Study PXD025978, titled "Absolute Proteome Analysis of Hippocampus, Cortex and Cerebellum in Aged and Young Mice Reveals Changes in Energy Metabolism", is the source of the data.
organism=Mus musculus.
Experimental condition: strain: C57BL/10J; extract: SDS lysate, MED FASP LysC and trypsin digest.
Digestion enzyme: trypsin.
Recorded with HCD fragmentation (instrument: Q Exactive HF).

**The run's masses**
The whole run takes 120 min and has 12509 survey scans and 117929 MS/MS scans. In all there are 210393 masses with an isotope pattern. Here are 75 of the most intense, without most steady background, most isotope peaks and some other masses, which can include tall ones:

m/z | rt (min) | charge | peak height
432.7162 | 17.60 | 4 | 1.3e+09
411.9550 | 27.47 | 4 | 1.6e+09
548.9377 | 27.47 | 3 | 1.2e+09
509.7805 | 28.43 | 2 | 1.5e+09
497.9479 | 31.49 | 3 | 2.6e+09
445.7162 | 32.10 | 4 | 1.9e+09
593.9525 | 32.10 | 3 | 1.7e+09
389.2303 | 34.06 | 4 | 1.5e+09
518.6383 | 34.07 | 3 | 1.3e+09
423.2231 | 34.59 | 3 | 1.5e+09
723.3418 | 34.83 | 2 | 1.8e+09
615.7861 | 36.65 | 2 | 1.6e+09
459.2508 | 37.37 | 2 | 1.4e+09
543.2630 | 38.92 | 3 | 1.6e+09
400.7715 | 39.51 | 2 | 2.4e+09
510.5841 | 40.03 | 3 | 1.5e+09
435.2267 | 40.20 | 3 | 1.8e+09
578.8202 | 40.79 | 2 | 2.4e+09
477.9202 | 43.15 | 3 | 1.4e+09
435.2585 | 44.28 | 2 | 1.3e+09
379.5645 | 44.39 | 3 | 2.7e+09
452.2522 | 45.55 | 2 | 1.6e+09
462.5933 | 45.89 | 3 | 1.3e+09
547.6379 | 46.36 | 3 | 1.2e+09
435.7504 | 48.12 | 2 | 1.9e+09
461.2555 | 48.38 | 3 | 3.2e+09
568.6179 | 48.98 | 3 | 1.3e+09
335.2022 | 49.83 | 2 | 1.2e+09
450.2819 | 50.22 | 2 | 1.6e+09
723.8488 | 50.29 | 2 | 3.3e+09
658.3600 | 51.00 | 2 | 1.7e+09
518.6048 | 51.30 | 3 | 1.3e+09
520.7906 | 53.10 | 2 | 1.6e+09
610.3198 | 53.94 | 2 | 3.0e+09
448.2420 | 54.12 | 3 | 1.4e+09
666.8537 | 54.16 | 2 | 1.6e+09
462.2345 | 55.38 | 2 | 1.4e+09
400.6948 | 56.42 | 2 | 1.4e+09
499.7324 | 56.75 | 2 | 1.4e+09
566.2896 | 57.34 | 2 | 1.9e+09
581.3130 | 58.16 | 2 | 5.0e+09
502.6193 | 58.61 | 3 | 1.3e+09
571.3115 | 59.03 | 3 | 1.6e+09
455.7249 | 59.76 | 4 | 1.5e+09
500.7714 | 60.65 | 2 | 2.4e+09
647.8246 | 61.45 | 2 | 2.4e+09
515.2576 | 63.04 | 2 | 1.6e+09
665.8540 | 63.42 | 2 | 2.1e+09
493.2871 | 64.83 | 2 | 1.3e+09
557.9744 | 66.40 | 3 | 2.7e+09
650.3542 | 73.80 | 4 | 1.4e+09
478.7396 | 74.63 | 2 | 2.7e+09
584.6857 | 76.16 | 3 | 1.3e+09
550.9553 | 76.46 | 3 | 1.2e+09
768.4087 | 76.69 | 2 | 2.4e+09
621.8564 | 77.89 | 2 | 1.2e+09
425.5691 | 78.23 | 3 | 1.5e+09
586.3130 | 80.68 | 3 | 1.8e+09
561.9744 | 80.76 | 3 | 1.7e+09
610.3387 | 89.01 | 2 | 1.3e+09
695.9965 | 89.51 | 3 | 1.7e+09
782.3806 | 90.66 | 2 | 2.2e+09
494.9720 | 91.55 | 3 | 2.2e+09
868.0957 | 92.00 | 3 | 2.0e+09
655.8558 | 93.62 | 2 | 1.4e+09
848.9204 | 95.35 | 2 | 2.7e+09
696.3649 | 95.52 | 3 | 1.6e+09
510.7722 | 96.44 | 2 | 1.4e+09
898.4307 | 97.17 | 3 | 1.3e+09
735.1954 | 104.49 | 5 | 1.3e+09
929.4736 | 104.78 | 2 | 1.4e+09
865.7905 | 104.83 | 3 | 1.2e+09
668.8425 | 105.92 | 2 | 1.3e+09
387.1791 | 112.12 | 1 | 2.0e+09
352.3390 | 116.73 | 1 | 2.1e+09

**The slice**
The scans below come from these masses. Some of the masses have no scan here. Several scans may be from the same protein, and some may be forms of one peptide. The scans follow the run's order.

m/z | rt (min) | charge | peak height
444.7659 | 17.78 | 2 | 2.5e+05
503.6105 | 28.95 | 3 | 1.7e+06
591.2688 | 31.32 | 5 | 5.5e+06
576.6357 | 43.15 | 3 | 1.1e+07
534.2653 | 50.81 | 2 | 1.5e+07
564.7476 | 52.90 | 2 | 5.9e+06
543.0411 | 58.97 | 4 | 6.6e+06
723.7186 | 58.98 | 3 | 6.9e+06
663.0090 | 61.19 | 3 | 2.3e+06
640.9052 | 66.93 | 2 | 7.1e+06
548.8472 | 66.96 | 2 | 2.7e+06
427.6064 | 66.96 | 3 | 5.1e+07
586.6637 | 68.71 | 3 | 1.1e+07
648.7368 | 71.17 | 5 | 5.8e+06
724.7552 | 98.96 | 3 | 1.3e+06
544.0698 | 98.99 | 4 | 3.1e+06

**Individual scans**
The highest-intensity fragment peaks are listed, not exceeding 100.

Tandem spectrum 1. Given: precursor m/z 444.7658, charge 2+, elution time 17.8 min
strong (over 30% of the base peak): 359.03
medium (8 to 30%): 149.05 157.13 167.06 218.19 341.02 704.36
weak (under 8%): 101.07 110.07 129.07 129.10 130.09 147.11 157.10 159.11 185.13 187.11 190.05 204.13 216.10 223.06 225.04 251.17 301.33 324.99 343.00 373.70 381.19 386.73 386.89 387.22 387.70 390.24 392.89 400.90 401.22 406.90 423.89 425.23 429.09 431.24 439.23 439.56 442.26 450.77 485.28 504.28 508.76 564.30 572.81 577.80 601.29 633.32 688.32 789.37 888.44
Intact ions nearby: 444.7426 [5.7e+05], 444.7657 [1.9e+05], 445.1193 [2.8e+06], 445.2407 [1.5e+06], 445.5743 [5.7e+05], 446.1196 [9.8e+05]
Matched peaks: 101.07: a1+; 129.10: y1-H2O+; 130.09: y1-NH3+; 147.11: y1+; 187.11: y2-NH3+; 204.13: y2+; 216.10: b2+; 387.22: y4-NH3+; 485.28: b4+
Putative peptide: QSLRTVGK (confidence 65%)
Apparently also in the isolation window: ALAENSGVK (2+, m/z 444.74): 185.13: b2+; 390.24: y4+; 504.28: y5+; 633.32: y6+; 704.36: y7+

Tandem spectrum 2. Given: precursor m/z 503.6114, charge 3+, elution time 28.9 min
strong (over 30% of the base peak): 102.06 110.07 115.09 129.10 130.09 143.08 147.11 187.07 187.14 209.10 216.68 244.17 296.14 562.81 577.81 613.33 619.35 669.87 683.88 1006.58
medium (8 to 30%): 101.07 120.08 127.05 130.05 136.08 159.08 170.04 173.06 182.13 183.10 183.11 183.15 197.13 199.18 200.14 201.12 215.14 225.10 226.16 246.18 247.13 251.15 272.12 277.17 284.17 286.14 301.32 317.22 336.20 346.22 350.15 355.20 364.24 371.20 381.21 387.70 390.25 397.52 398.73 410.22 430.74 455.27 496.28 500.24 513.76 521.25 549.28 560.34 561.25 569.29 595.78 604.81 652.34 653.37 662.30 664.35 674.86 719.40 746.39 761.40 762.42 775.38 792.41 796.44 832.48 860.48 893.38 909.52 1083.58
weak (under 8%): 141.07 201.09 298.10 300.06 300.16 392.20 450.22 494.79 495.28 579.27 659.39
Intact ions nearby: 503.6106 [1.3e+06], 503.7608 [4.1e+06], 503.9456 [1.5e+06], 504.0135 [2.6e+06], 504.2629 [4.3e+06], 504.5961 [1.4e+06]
Matched peaks: 102.06: imm E; 110.07: imm H; 115.09: a2+; 129.10: y1-H2O+; 130.09: y1-NH3+; 143.08: b2+; 147.11: y1+; 272.12: b3+; 284.17: y2+; 300.16: y5++; 371.20: y3+; 500.24: y4+; 562.81: y11++; 604.81: b13-NH3++; 613.33: b13++; 619.35: y12++; 652.34: b7-NH3+; 674.86: y13-H2O++; 683.88: y13++; 719.40: y14++
Putative peptide: AAELGARAAVVESHK (confidence 99%)
Apparently also in the isolation window: AHSPQGEGEIPLHRGEAVK (4+, m/z 503.76): 209.10: b2+; 246.18: y2+; 296.14: b3+; 317.22: y3+; 521.25: b5+; 796.44: y7+; 893.38: b9+; 1006.58: y9+

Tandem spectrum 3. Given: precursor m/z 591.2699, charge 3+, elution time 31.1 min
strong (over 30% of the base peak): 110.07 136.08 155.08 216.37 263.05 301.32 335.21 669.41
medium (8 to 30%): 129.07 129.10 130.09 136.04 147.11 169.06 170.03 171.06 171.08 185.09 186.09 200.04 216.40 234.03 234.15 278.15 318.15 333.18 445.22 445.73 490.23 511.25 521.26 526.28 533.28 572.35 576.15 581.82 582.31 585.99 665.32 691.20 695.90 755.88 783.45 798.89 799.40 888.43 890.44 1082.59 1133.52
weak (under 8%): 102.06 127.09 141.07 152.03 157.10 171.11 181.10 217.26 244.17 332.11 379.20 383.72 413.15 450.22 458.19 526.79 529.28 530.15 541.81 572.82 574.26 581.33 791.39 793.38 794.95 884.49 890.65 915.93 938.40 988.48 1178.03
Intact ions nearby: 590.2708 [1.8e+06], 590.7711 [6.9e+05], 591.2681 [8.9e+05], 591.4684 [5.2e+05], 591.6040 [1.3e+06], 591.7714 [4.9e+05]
Matched peaks: none
Putative peptide: no reliable match

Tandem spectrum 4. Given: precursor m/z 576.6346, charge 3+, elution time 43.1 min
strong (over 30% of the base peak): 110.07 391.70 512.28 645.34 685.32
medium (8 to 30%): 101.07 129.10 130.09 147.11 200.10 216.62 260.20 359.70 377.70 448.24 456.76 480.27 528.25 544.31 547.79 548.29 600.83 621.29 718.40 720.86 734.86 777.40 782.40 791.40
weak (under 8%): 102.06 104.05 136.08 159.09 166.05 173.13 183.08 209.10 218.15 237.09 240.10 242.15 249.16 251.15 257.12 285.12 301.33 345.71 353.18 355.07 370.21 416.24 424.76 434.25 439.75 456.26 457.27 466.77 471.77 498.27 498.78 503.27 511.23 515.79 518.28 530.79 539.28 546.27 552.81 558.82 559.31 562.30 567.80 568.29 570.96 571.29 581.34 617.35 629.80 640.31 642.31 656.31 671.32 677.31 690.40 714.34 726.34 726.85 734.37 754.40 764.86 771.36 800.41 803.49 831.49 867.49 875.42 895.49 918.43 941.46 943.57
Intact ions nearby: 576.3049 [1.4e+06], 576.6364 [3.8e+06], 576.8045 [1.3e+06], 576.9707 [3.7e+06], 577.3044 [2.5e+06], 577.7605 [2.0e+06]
Matched peaks: 101.07: imm Q; 102.06: imm E; 129.10: y1-H2O+; 130.09: y1-NH3+; 147.11: y1+; 159.09: imm W; 200.10: internal-GAA; 257.12: internal-GAAG; 260.20: y2+; 498.78: y9-H2O++; 511.23: b6-NH3+; 528.25: b6+; 570.96: p-NH3+++; 600.83: y10++; 621.29: b12++; 685.32: b13++; 726.34: b14-NH3++; 726.85: b14-NH3++ isotope; 734.86: b14++; 771.36: b8+; 777.40: y15-H2O++; 782.40: b15-H2O++; 791.40: b15++
Putative peptide: RGAAGDWGERANQVLK (confidence 90%)

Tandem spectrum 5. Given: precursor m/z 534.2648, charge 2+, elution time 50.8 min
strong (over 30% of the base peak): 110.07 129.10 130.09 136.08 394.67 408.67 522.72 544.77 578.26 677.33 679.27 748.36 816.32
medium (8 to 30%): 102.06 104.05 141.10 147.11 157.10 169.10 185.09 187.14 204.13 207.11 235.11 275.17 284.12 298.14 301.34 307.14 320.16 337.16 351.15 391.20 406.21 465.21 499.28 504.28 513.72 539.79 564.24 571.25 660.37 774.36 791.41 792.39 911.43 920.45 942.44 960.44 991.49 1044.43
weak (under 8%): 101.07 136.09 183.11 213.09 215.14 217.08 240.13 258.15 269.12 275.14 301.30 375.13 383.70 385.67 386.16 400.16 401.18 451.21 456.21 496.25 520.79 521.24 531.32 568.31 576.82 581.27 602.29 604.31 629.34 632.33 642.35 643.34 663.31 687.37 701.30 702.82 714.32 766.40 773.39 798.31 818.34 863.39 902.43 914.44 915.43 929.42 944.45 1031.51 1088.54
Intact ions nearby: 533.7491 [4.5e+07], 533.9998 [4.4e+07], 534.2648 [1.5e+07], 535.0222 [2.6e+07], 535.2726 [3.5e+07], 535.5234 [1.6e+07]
Matched peaks: 129.10: a2+; 130.09: y1-NH3+; 136.08: imm Y; 147.11: y1+; 157.10: b2+; 204.13: y2+; 307.14: y3+; 320.16: b3+; 375.13: internal-GDVC; 391.20: b4+; 406.21: y4+; 521.24: y5+; 578.26: y6+; 677.33: y7+; 748.36: y8+; 911.43: y9+
Putative peptide: GVYAVGDVCGK (confidence 99%)
Apparently also in the isolation window: DERYDHLDPAEMERVEK (4+, m/z 533.75): 401.18: b3+; 531.32: y4+; 564.24: b4+; 660.37: y5+; 679.27: b5+; 816.32: b6+; 920.45: y7+; 991.49: y8+; 1044.43: b8+; 1088.54: y9+

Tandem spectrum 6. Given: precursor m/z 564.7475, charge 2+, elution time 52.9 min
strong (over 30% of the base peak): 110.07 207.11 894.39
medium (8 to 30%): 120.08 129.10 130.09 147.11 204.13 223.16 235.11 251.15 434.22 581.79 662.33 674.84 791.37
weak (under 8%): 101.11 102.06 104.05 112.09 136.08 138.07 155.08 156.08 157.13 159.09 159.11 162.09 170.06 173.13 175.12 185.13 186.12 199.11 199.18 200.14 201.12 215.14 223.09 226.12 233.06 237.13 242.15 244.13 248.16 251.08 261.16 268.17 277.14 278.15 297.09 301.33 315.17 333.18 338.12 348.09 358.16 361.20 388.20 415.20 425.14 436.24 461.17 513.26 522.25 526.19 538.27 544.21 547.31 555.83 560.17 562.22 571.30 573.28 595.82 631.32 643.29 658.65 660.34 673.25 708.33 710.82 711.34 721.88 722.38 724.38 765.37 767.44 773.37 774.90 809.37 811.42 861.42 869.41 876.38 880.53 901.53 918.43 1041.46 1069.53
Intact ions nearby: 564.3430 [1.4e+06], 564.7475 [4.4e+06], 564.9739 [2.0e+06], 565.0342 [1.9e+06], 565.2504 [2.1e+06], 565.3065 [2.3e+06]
Matched peaks: 101.11: imm K; 102.06: imm E; 120.08: imm F; 129.10: y1-H2O+; 130.09: y1-NH3+; 147.11: y1+; 186.12: y2-H2O+; 204.13: y2+; 207.11: a2+; 215.14: internal-LT; 223.09: internal-FC-CO; 233.06: internal-CE; 235.11: b2+; 251.08: internal-FC; 315.17: y3-H2O+; 333.18: y3+; 338.12: b3+; 348.09: internal-CED; 358.16: internal-EDL; 434.22: y4+; 461.17: internal-CEDL; 547.31: y5+; 662.33: y6+; 773.37: y7-H2O+; 791.37: y7+; 876.38: y8-H2O+; 894.39: y8+; 1041.46: y9+
Putative peptide: SFCEDLTEGK (confidence 99%)

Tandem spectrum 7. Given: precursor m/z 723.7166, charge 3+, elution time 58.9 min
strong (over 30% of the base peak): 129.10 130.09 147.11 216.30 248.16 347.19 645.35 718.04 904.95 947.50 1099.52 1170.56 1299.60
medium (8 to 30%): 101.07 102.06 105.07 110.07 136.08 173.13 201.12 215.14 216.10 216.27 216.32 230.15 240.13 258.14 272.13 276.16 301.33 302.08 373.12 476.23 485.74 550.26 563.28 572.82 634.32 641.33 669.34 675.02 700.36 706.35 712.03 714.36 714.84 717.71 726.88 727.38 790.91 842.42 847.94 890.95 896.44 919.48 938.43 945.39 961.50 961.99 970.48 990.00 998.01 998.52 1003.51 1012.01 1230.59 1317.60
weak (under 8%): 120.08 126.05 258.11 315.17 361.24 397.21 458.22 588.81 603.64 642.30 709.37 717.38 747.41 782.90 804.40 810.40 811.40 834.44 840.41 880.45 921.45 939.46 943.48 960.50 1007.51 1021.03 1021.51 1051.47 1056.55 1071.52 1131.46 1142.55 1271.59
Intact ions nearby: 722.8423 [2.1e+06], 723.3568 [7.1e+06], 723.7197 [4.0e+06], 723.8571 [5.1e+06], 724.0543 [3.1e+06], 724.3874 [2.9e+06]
Matched peaks: 101.07: imm Q; 129.10: y1-H2O+; 130.09: y1-NH3+; 136.08: imm Y; 147.11: y1+; 230.15: y2-H2O+; 248.16: y2+; 272.13: b2+; 361.24: y3+; 588.81: b10++; 645.35: b11++; 700.36: y6-NH3+; 717.38: y6+; 717.71: p-H2O+++; 718.04: p-NH3+++; 726.88: b12++; 727.38: b12++ isotope; 790.91: b13++; 847.94: b14++; 880.45: y7+; 896.44: b15-NH3++; 904.95: b15++; 998.01: y17-H2O++; 998.52: y17-NH3++; 1003.51: b17-NH3++; 1012.01: b17++
Putative peptide: RDAYVSRLNTIYQNNLTK (confidence 99%)

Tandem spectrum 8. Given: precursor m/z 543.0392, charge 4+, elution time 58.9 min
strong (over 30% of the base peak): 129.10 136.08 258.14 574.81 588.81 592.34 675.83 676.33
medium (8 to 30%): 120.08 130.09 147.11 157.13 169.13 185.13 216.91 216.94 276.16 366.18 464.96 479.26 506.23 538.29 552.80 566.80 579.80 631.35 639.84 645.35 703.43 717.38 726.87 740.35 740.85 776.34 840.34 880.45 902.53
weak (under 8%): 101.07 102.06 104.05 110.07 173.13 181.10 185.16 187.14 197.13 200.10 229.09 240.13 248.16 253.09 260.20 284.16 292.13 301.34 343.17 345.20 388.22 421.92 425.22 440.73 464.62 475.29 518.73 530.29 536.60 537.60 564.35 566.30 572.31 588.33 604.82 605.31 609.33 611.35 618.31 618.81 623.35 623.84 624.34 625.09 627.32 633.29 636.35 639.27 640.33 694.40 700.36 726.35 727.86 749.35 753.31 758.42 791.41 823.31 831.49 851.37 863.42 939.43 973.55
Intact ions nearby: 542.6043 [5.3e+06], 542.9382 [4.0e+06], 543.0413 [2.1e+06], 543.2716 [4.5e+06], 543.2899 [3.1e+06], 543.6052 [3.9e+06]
Same neutral mass as scan 7, in a different charge state and at about the same time. Recurring here: that scan's b10++, b11++, y1+, y2+, y6+ and y7+.
Matched peaks: 101.07: imm Q; 129.10: y1-H2O+; 130.09: y1-NH3+; 136.08: imm Y; 147.11: y1+; 248.16: y2+; 343.17: b3+; 440.73: y7++; 475.29: y4+; 506.23: b4+; 538.29: b9++; 572.31: y5-NH3+; 579.80: b10-H2O++; 588.81: b10++; 604.82: y10++; 605.31: b5+; 636.35: b11-H2O++; 645.35: b11++; 700.36: y6-NH3+; 717.38: y6+; 863.42: y7-NH3+; 880.45: y7+
Putative peptide: RDAYVSRLNTIYQNNLTK (confidence 99%)

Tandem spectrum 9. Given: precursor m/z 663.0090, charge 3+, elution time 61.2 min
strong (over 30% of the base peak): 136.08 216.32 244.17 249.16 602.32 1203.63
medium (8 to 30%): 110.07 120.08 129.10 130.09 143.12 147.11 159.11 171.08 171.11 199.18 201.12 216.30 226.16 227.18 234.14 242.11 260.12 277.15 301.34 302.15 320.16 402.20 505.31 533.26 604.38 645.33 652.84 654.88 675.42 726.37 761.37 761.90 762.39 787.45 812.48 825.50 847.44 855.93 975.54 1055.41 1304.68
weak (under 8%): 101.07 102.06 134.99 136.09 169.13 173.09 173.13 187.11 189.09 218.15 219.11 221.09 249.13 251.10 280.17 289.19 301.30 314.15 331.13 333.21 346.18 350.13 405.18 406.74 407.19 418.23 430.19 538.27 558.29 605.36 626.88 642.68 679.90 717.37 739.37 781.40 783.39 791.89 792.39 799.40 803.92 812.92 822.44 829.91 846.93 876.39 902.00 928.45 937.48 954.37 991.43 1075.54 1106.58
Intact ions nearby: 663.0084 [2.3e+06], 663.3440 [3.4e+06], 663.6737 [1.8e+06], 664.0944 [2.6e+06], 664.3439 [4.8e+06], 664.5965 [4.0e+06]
Matched peaks: 110.07: imm H; 120.08: imm F; 129.10: y1-H2O+; 130.09: y1-NH3+; 136.08: imm Y; 143.12: internal-AV-CO; 147.11: y1+; 171.08: internal-ST-H2O; 171.11: internal-AV; 173.09: internal-TA; 173.13: internal-VT-CO; 189.09: internal-ST; 201.12: internal-VT; 219.11: internal-AF; 242.11: internal-STA-H2O; 249.13: internal-FT; 249.16: a2+; 251.10: internal-YS; 260.12: internal-STA; 277.15: b2+; 302.15: internal-TAF-H2O; 320.16: internal-TAF; 346.18: b3-H2O+; 406.74: y7++; 407.19: internal-STAF; 505.31: y4+; 602.32: y10++; 604.38: y5+; 652.84: y11++; 675.42: y6+; 717.37: y12-H2O++; 726.37: y12++; 761.90: y13++; 783.39: b14-H2O++; 792.39: b14++; 803.92: y14-NH3++; 812.48: y7+; 846.93: y15-H2O++; 847.44: y15-H2O++ isotope; 855.93: y15++; 928.45: y16-H2O++; 937.48: y16++; 975.54: y8+; 1106.58: y9+; 1203.63: y10+; 1304.68: y11+
Putative peptide: IYSTAFTPMYHAVTTRK (confidence 99%)

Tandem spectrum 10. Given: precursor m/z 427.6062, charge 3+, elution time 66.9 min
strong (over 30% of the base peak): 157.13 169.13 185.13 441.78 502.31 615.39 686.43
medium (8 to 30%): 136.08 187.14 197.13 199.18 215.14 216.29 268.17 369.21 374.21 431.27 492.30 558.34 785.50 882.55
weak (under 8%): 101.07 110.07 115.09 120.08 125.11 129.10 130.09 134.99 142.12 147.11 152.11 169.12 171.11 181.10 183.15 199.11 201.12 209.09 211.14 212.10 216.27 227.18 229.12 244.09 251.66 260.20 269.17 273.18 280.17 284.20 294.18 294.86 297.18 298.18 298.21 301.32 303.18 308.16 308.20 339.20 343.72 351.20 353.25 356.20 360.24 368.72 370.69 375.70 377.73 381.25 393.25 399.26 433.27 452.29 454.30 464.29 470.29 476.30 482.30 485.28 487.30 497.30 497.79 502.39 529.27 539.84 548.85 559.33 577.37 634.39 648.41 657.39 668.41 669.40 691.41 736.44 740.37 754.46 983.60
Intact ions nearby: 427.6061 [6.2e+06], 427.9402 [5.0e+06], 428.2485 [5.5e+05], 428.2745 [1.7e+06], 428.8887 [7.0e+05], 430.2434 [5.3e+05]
Matched peaks: 129.10: y1-H2O+; 130.09: y1-NH3+; 147.11: y1+; 157.13: a2+; 169.13: internal-PV-CO; 171.11: internal-VA; 181.10: internal-TP-H2O; 185.13: b2+; 187.14: internal-LT-CO; 197.13: internal-PV; 199.11: internal-TP; 199.18: internal-LL-CO; 215.14: internal-LT; 227.18: internal-LL; 251.66: y5++; 268.17: internal-PVA; 280.17: internal-TPV-H2O; 284.20: internal-VAI; 298.18: internal-TPV; 298.21: b3+; 308.20: y6++; 343.72: y7++; 356.20: internal-AAGR; 360.24: y3+; 369.21: internal-TPVA; 381.25: b4-H2O+; 393.25: y8++; 399.26: b4+; 431.27: y4+; 433.27: y9-NH3++; 441.78: y9++; 452.29: internal-PVAIA; 485.28: y5-NH3+; 492.30: y10++; 502.31: y5+; 539.84: y11-H2O++; 548.85: y11++; 577.37: b6-H2O+; 615.39: y6+; 648.41: b7-H2O+; 669.40: y7-NH3+; 686.43: y7+; 785.50: y8+; 882.55: y9+; 983.60: y10+
Putative peptide: ALLTPVAIAAGRK (confidence 99%)

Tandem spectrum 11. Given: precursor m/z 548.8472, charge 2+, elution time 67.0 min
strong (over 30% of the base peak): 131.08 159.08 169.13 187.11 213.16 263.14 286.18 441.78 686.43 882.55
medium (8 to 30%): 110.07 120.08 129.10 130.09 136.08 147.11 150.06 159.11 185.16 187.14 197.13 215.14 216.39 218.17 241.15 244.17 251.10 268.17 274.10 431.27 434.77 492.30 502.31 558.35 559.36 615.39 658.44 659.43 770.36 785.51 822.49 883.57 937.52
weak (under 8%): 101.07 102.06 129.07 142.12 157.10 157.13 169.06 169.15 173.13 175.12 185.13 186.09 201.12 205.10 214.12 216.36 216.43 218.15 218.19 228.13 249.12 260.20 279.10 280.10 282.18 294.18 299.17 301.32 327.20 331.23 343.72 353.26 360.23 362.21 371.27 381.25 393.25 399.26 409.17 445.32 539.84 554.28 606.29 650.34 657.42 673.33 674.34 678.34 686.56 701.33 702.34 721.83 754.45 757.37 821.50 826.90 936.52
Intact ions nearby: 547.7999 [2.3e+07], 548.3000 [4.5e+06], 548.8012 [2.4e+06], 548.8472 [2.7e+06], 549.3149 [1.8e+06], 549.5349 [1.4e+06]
Relative to scan 10, the neutral mass is about 184.12 Da lighter. Recurring here: that scan's y6+, y7+, y7++, y8+, y8++, y9+, y9++ and y10++. Shifted by that mass: scan 10's b4+ to 215.14 (b2+ here).
Matched peaks: 129.10: y1-H2O+; 130.09: y1-NH3+; 147.11: y1+; 187.14: a2+; 197.13: b2-H2O+; 215.14: b2+; 268.17: internal-PVA; 294.18: b3-H2O+; 327.20: internal-AIAA; 343.72: y7++; 360.23: y3+; 381.25: internal-PVAI; 393.25: y8++; 431.27: y4+; 441.78: y9++; 492.30: y10++; 502.31: y5+; 539.84: p-H2O++; 615.39: y6+; 686.43: y7+; 785.51: y8+; 882.55: y9+
Putative peptide: LTPVAIAAGRK (confidence 99%)

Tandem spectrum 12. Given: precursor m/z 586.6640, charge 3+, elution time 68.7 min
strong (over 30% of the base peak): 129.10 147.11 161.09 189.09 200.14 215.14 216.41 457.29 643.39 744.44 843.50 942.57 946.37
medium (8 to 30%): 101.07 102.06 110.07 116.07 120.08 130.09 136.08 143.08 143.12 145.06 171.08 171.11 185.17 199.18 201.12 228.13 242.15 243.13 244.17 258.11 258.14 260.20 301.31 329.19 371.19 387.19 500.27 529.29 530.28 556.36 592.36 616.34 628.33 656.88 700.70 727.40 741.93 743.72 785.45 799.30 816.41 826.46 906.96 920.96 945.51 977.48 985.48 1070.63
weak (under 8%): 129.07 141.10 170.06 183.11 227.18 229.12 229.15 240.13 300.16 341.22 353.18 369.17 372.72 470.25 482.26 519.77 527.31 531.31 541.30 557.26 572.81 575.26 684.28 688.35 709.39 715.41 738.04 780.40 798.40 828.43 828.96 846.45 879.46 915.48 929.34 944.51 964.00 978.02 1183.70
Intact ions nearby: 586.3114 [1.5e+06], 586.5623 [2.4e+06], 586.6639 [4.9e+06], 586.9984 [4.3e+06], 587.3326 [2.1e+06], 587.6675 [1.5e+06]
Matched peaks: 101.07: imm Q; 102.06: imm E; 129.10: y1-H2O+; 130.09: y1-NH3+; 143.12: internal-GL-CO; 145.06: internal-SG; 147.11: y1+; 161.09: a2+; 171.08: b2-H2O+; 171.11: internal-GL; 183.11: internal-VT-H2O; 189.09: b2+; 200.14: internal-QV-CO; 201.12: internal-VT; 215.14: internal-LE-CO; 228.13: internal-QV; 229.15: y4++; 240.13: internal-SGL-H2O; 242.15: internal-LQ; 243.13: internal-LE; 258.11: b3-H2O+; 258.14: internal-SGL; 300.16: internal-GLE; 341.22: internal-LQV; 353.18: internal-ELQ-H2O; 371.19: internal-ELQ; 372.72: y7++; 387.19: internal-SGLE; 457.29: y4+; 556.36: y5+; 557.26: b6-H2O+; 575.26: b6+; 592.36: y11++; 643.39: y6+; 656.88: y12++; 688.35: b7+; 727.40: y7-NH3+; 741.93: y14++; 744.44: y7+; 785.45: y15++; 798.40: b8-H2O+; 816.41: b8+; 828.96: y16++; 843.50: y8+; 915.48: b9+; 942.57: y9+; 1070.63: y10+; 1183.70: y11+
Putative peptide: TSSGLELQVVTSVPGRK (confidence 99%)

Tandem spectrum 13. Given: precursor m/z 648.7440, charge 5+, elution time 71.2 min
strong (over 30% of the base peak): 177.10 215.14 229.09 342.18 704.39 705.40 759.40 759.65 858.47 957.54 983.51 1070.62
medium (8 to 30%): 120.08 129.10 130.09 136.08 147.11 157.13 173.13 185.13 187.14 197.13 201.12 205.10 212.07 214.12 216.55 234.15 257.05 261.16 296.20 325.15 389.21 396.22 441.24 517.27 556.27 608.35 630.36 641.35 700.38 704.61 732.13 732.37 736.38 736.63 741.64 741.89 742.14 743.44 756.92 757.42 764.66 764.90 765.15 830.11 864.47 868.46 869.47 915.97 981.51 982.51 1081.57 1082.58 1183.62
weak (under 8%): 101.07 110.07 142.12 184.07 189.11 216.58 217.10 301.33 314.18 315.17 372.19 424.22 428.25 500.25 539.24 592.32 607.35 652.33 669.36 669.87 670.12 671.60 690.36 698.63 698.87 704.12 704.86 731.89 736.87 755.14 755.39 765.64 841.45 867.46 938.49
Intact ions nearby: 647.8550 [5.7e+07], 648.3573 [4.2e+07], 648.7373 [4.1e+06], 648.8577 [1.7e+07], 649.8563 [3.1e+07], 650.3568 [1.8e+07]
Matched peaks: none
Putative peptide: no peptide assigned
A peptide near this m/z would explain some peaks: ITVNYPPYISK (2+, m/z 647.86): 147.11: y1+; 215.14: b2+; 234.15: y2+; 428.25: b4+; 607.35: y5+; 704.39: y6+; 867.46: y7+; 981.51: y8+

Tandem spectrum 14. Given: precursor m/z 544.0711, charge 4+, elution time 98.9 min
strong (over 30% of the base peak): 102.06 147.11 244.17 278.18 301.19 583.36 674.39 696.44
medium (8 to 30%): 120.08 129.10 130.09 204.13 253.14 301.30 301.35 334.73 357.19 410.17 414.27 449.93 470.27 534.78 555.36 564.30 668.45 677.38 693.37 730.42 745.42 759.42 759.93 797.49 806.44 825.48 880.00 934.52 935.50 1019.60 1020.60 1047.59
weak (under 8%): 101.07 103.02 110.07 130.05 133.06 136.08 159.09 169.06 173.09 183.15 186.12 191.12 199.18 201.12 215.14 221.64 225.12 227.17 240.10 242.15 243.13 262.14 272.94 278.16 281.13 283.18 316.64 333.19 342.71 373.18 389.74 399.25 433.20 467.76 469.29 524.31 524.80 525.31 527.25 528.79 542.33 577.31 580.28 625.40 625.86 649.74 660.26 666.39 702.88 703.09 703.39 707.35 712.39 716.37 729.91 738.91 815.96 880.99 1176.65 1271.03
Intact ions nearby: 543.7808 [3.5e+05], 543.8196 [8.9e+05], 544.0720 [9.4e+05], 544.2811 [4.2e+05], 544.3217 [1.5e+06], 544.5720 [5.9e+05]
Matched peaks: 101.07: imm Q; 102.06: imm E; 129.10: y1-H2O+; 130.09: y1-NH3+; 136.08: imm Y; 147.11: y1+; 173.09: a2+; 186.12: y2-H2O+; 199.18: internal-IL-CO; 204.13: y2+; 215.14: internal-LE-CO; 225.12: internal-LE-H2O; 227.17: internal-IL; 242.15: internal-LQ; 243.13: internal-LE; 283.18: b5-H2O++; 301.19: y3+; 357.19: b3+; 414.27: y4+; 449.93: y11+++; 470.27: b4+; 525.31: y5-NH3+; 542.33: y5+; 555.36: a5+; 583.36: b5+; 625.86: y10++; 668.45: a6+; 674.39: y11++; 693.37: internal-PYRYL; 696.44: b6+; 702.88: b11++; 729.91: y12-H2O++; 738.91: y12++; 759.42: b12++; 759.93: b12++ isotope; 797.49: a7+; 815.96: b13++; 825.48: b7+; 880.00: b14++
Putative peptide: AERILLEPYRYLLQLPGK selected as M+1 (confidence 99%)

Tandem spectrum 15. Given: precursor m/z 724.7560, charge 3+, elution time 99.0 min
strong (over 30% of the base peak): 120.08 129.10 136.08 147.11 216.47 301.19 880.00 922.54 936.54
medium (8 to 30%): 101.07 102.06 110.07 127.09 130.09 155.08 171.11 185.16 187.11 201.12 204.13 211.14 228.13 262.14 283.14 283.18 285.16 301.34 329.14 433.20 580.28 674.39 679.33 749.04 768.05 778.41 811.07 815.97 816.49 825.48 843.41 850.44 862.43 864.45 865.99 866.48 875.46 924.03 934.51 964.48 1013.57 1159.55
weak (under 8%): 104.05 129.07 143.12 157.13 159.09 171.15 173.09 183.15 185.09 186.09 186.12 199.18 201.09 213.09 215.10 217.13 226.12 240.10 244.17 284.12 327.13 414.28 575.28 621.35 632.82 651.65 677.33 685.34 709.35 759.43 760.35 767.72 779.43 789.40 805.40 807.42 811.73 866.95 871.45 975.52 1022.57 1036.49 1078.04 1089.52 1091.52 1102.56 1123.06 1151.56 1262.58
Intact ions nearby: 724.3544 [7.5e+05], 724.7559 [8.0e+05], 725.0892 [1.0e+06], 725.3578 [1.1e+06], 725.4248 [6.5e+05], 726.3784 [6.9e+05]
Matched peaks: 101.07: imm Q; 102.06: imm E; 129.10: y1-H2O+; 130.09: y1-NH3+; 136.08: imm Y; 147.11: y1+; 173.09: a2+; 186.12: y2-H2O+; 187.11: y2-NH3+; 201.09: b2+; 204.13: y2+; 283.18: b5-H2O++; 301.19: y3+; 414.28: y4+; 621.35: b10++; 674.39: y11++; 759.43: b12++; 815.97: b13++; 825.48: b7+; 880.00: b14++; 922.54: b8+; 936.54: b15++; 1013.57: b17++
Putative peptide: AERILLEPYRYLLQLPGK (confidence 99%)

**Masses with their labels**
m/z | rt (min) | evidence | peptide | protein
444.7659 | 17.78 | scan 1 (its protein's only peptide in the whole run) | QSLRTVGK (uncertain) | Stag3, if the peptide is right (rests on one peptide)
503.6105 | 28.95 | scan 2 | AAELGARAAVVESHK | Gsr
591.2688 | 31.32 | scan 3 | unassigned | -
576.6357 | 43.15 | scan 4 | RGAAGDWGERANQVLK | Nolc1
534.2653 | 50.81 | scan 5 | GVYAVGDVCGK | Gsr
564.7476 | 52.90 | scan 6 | SFCEDLTEGK | Ggps1
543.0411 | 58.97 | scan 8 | RDAYVSRLNTIYQNNLTK | Gsr
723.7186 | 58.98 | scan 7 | RDAYVSRLNTIYQNNLTK | Gsr
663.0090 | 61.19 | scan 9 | IYSTAFTPMYHAVTTRK | Gsr
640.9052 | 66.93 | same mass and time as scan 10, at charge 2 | ALLTPVAIAAGRK | Gsr
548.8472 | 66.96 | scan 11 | LTPVAIAAGRK | Gsr
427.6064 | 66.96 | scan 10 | ALLTPVAIAAGRK | Gsr
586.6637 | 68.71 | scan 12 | TSSGLELQVVTSVPGRK | Gsr
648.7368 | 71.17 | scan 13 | unassigned | -
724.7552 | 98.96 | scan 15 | AERILLEPYRYLLQLPGK | Ggps1
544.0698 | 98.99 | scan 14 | AERILLEPYRYLLQLPGK selected as M+1 | Ggps1

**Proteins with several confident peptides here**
- Scans 2, 5, 7, 8, 9, 10, 11 and 12: 7 peptides of Glutathione reductase, mitochondrial (Gsr, P47791). These scans cover residues 61-75, 125-142, 279-295, 347-370 and 420-436 of its 500 residues.
- Scans 6, 14 and 15: 2 peptides of Geranylgeranyl pyrophosphate synthase (Ggps1, Q9WTN0). These scans cover residues 8-25 and 203-212 of its 300 residues.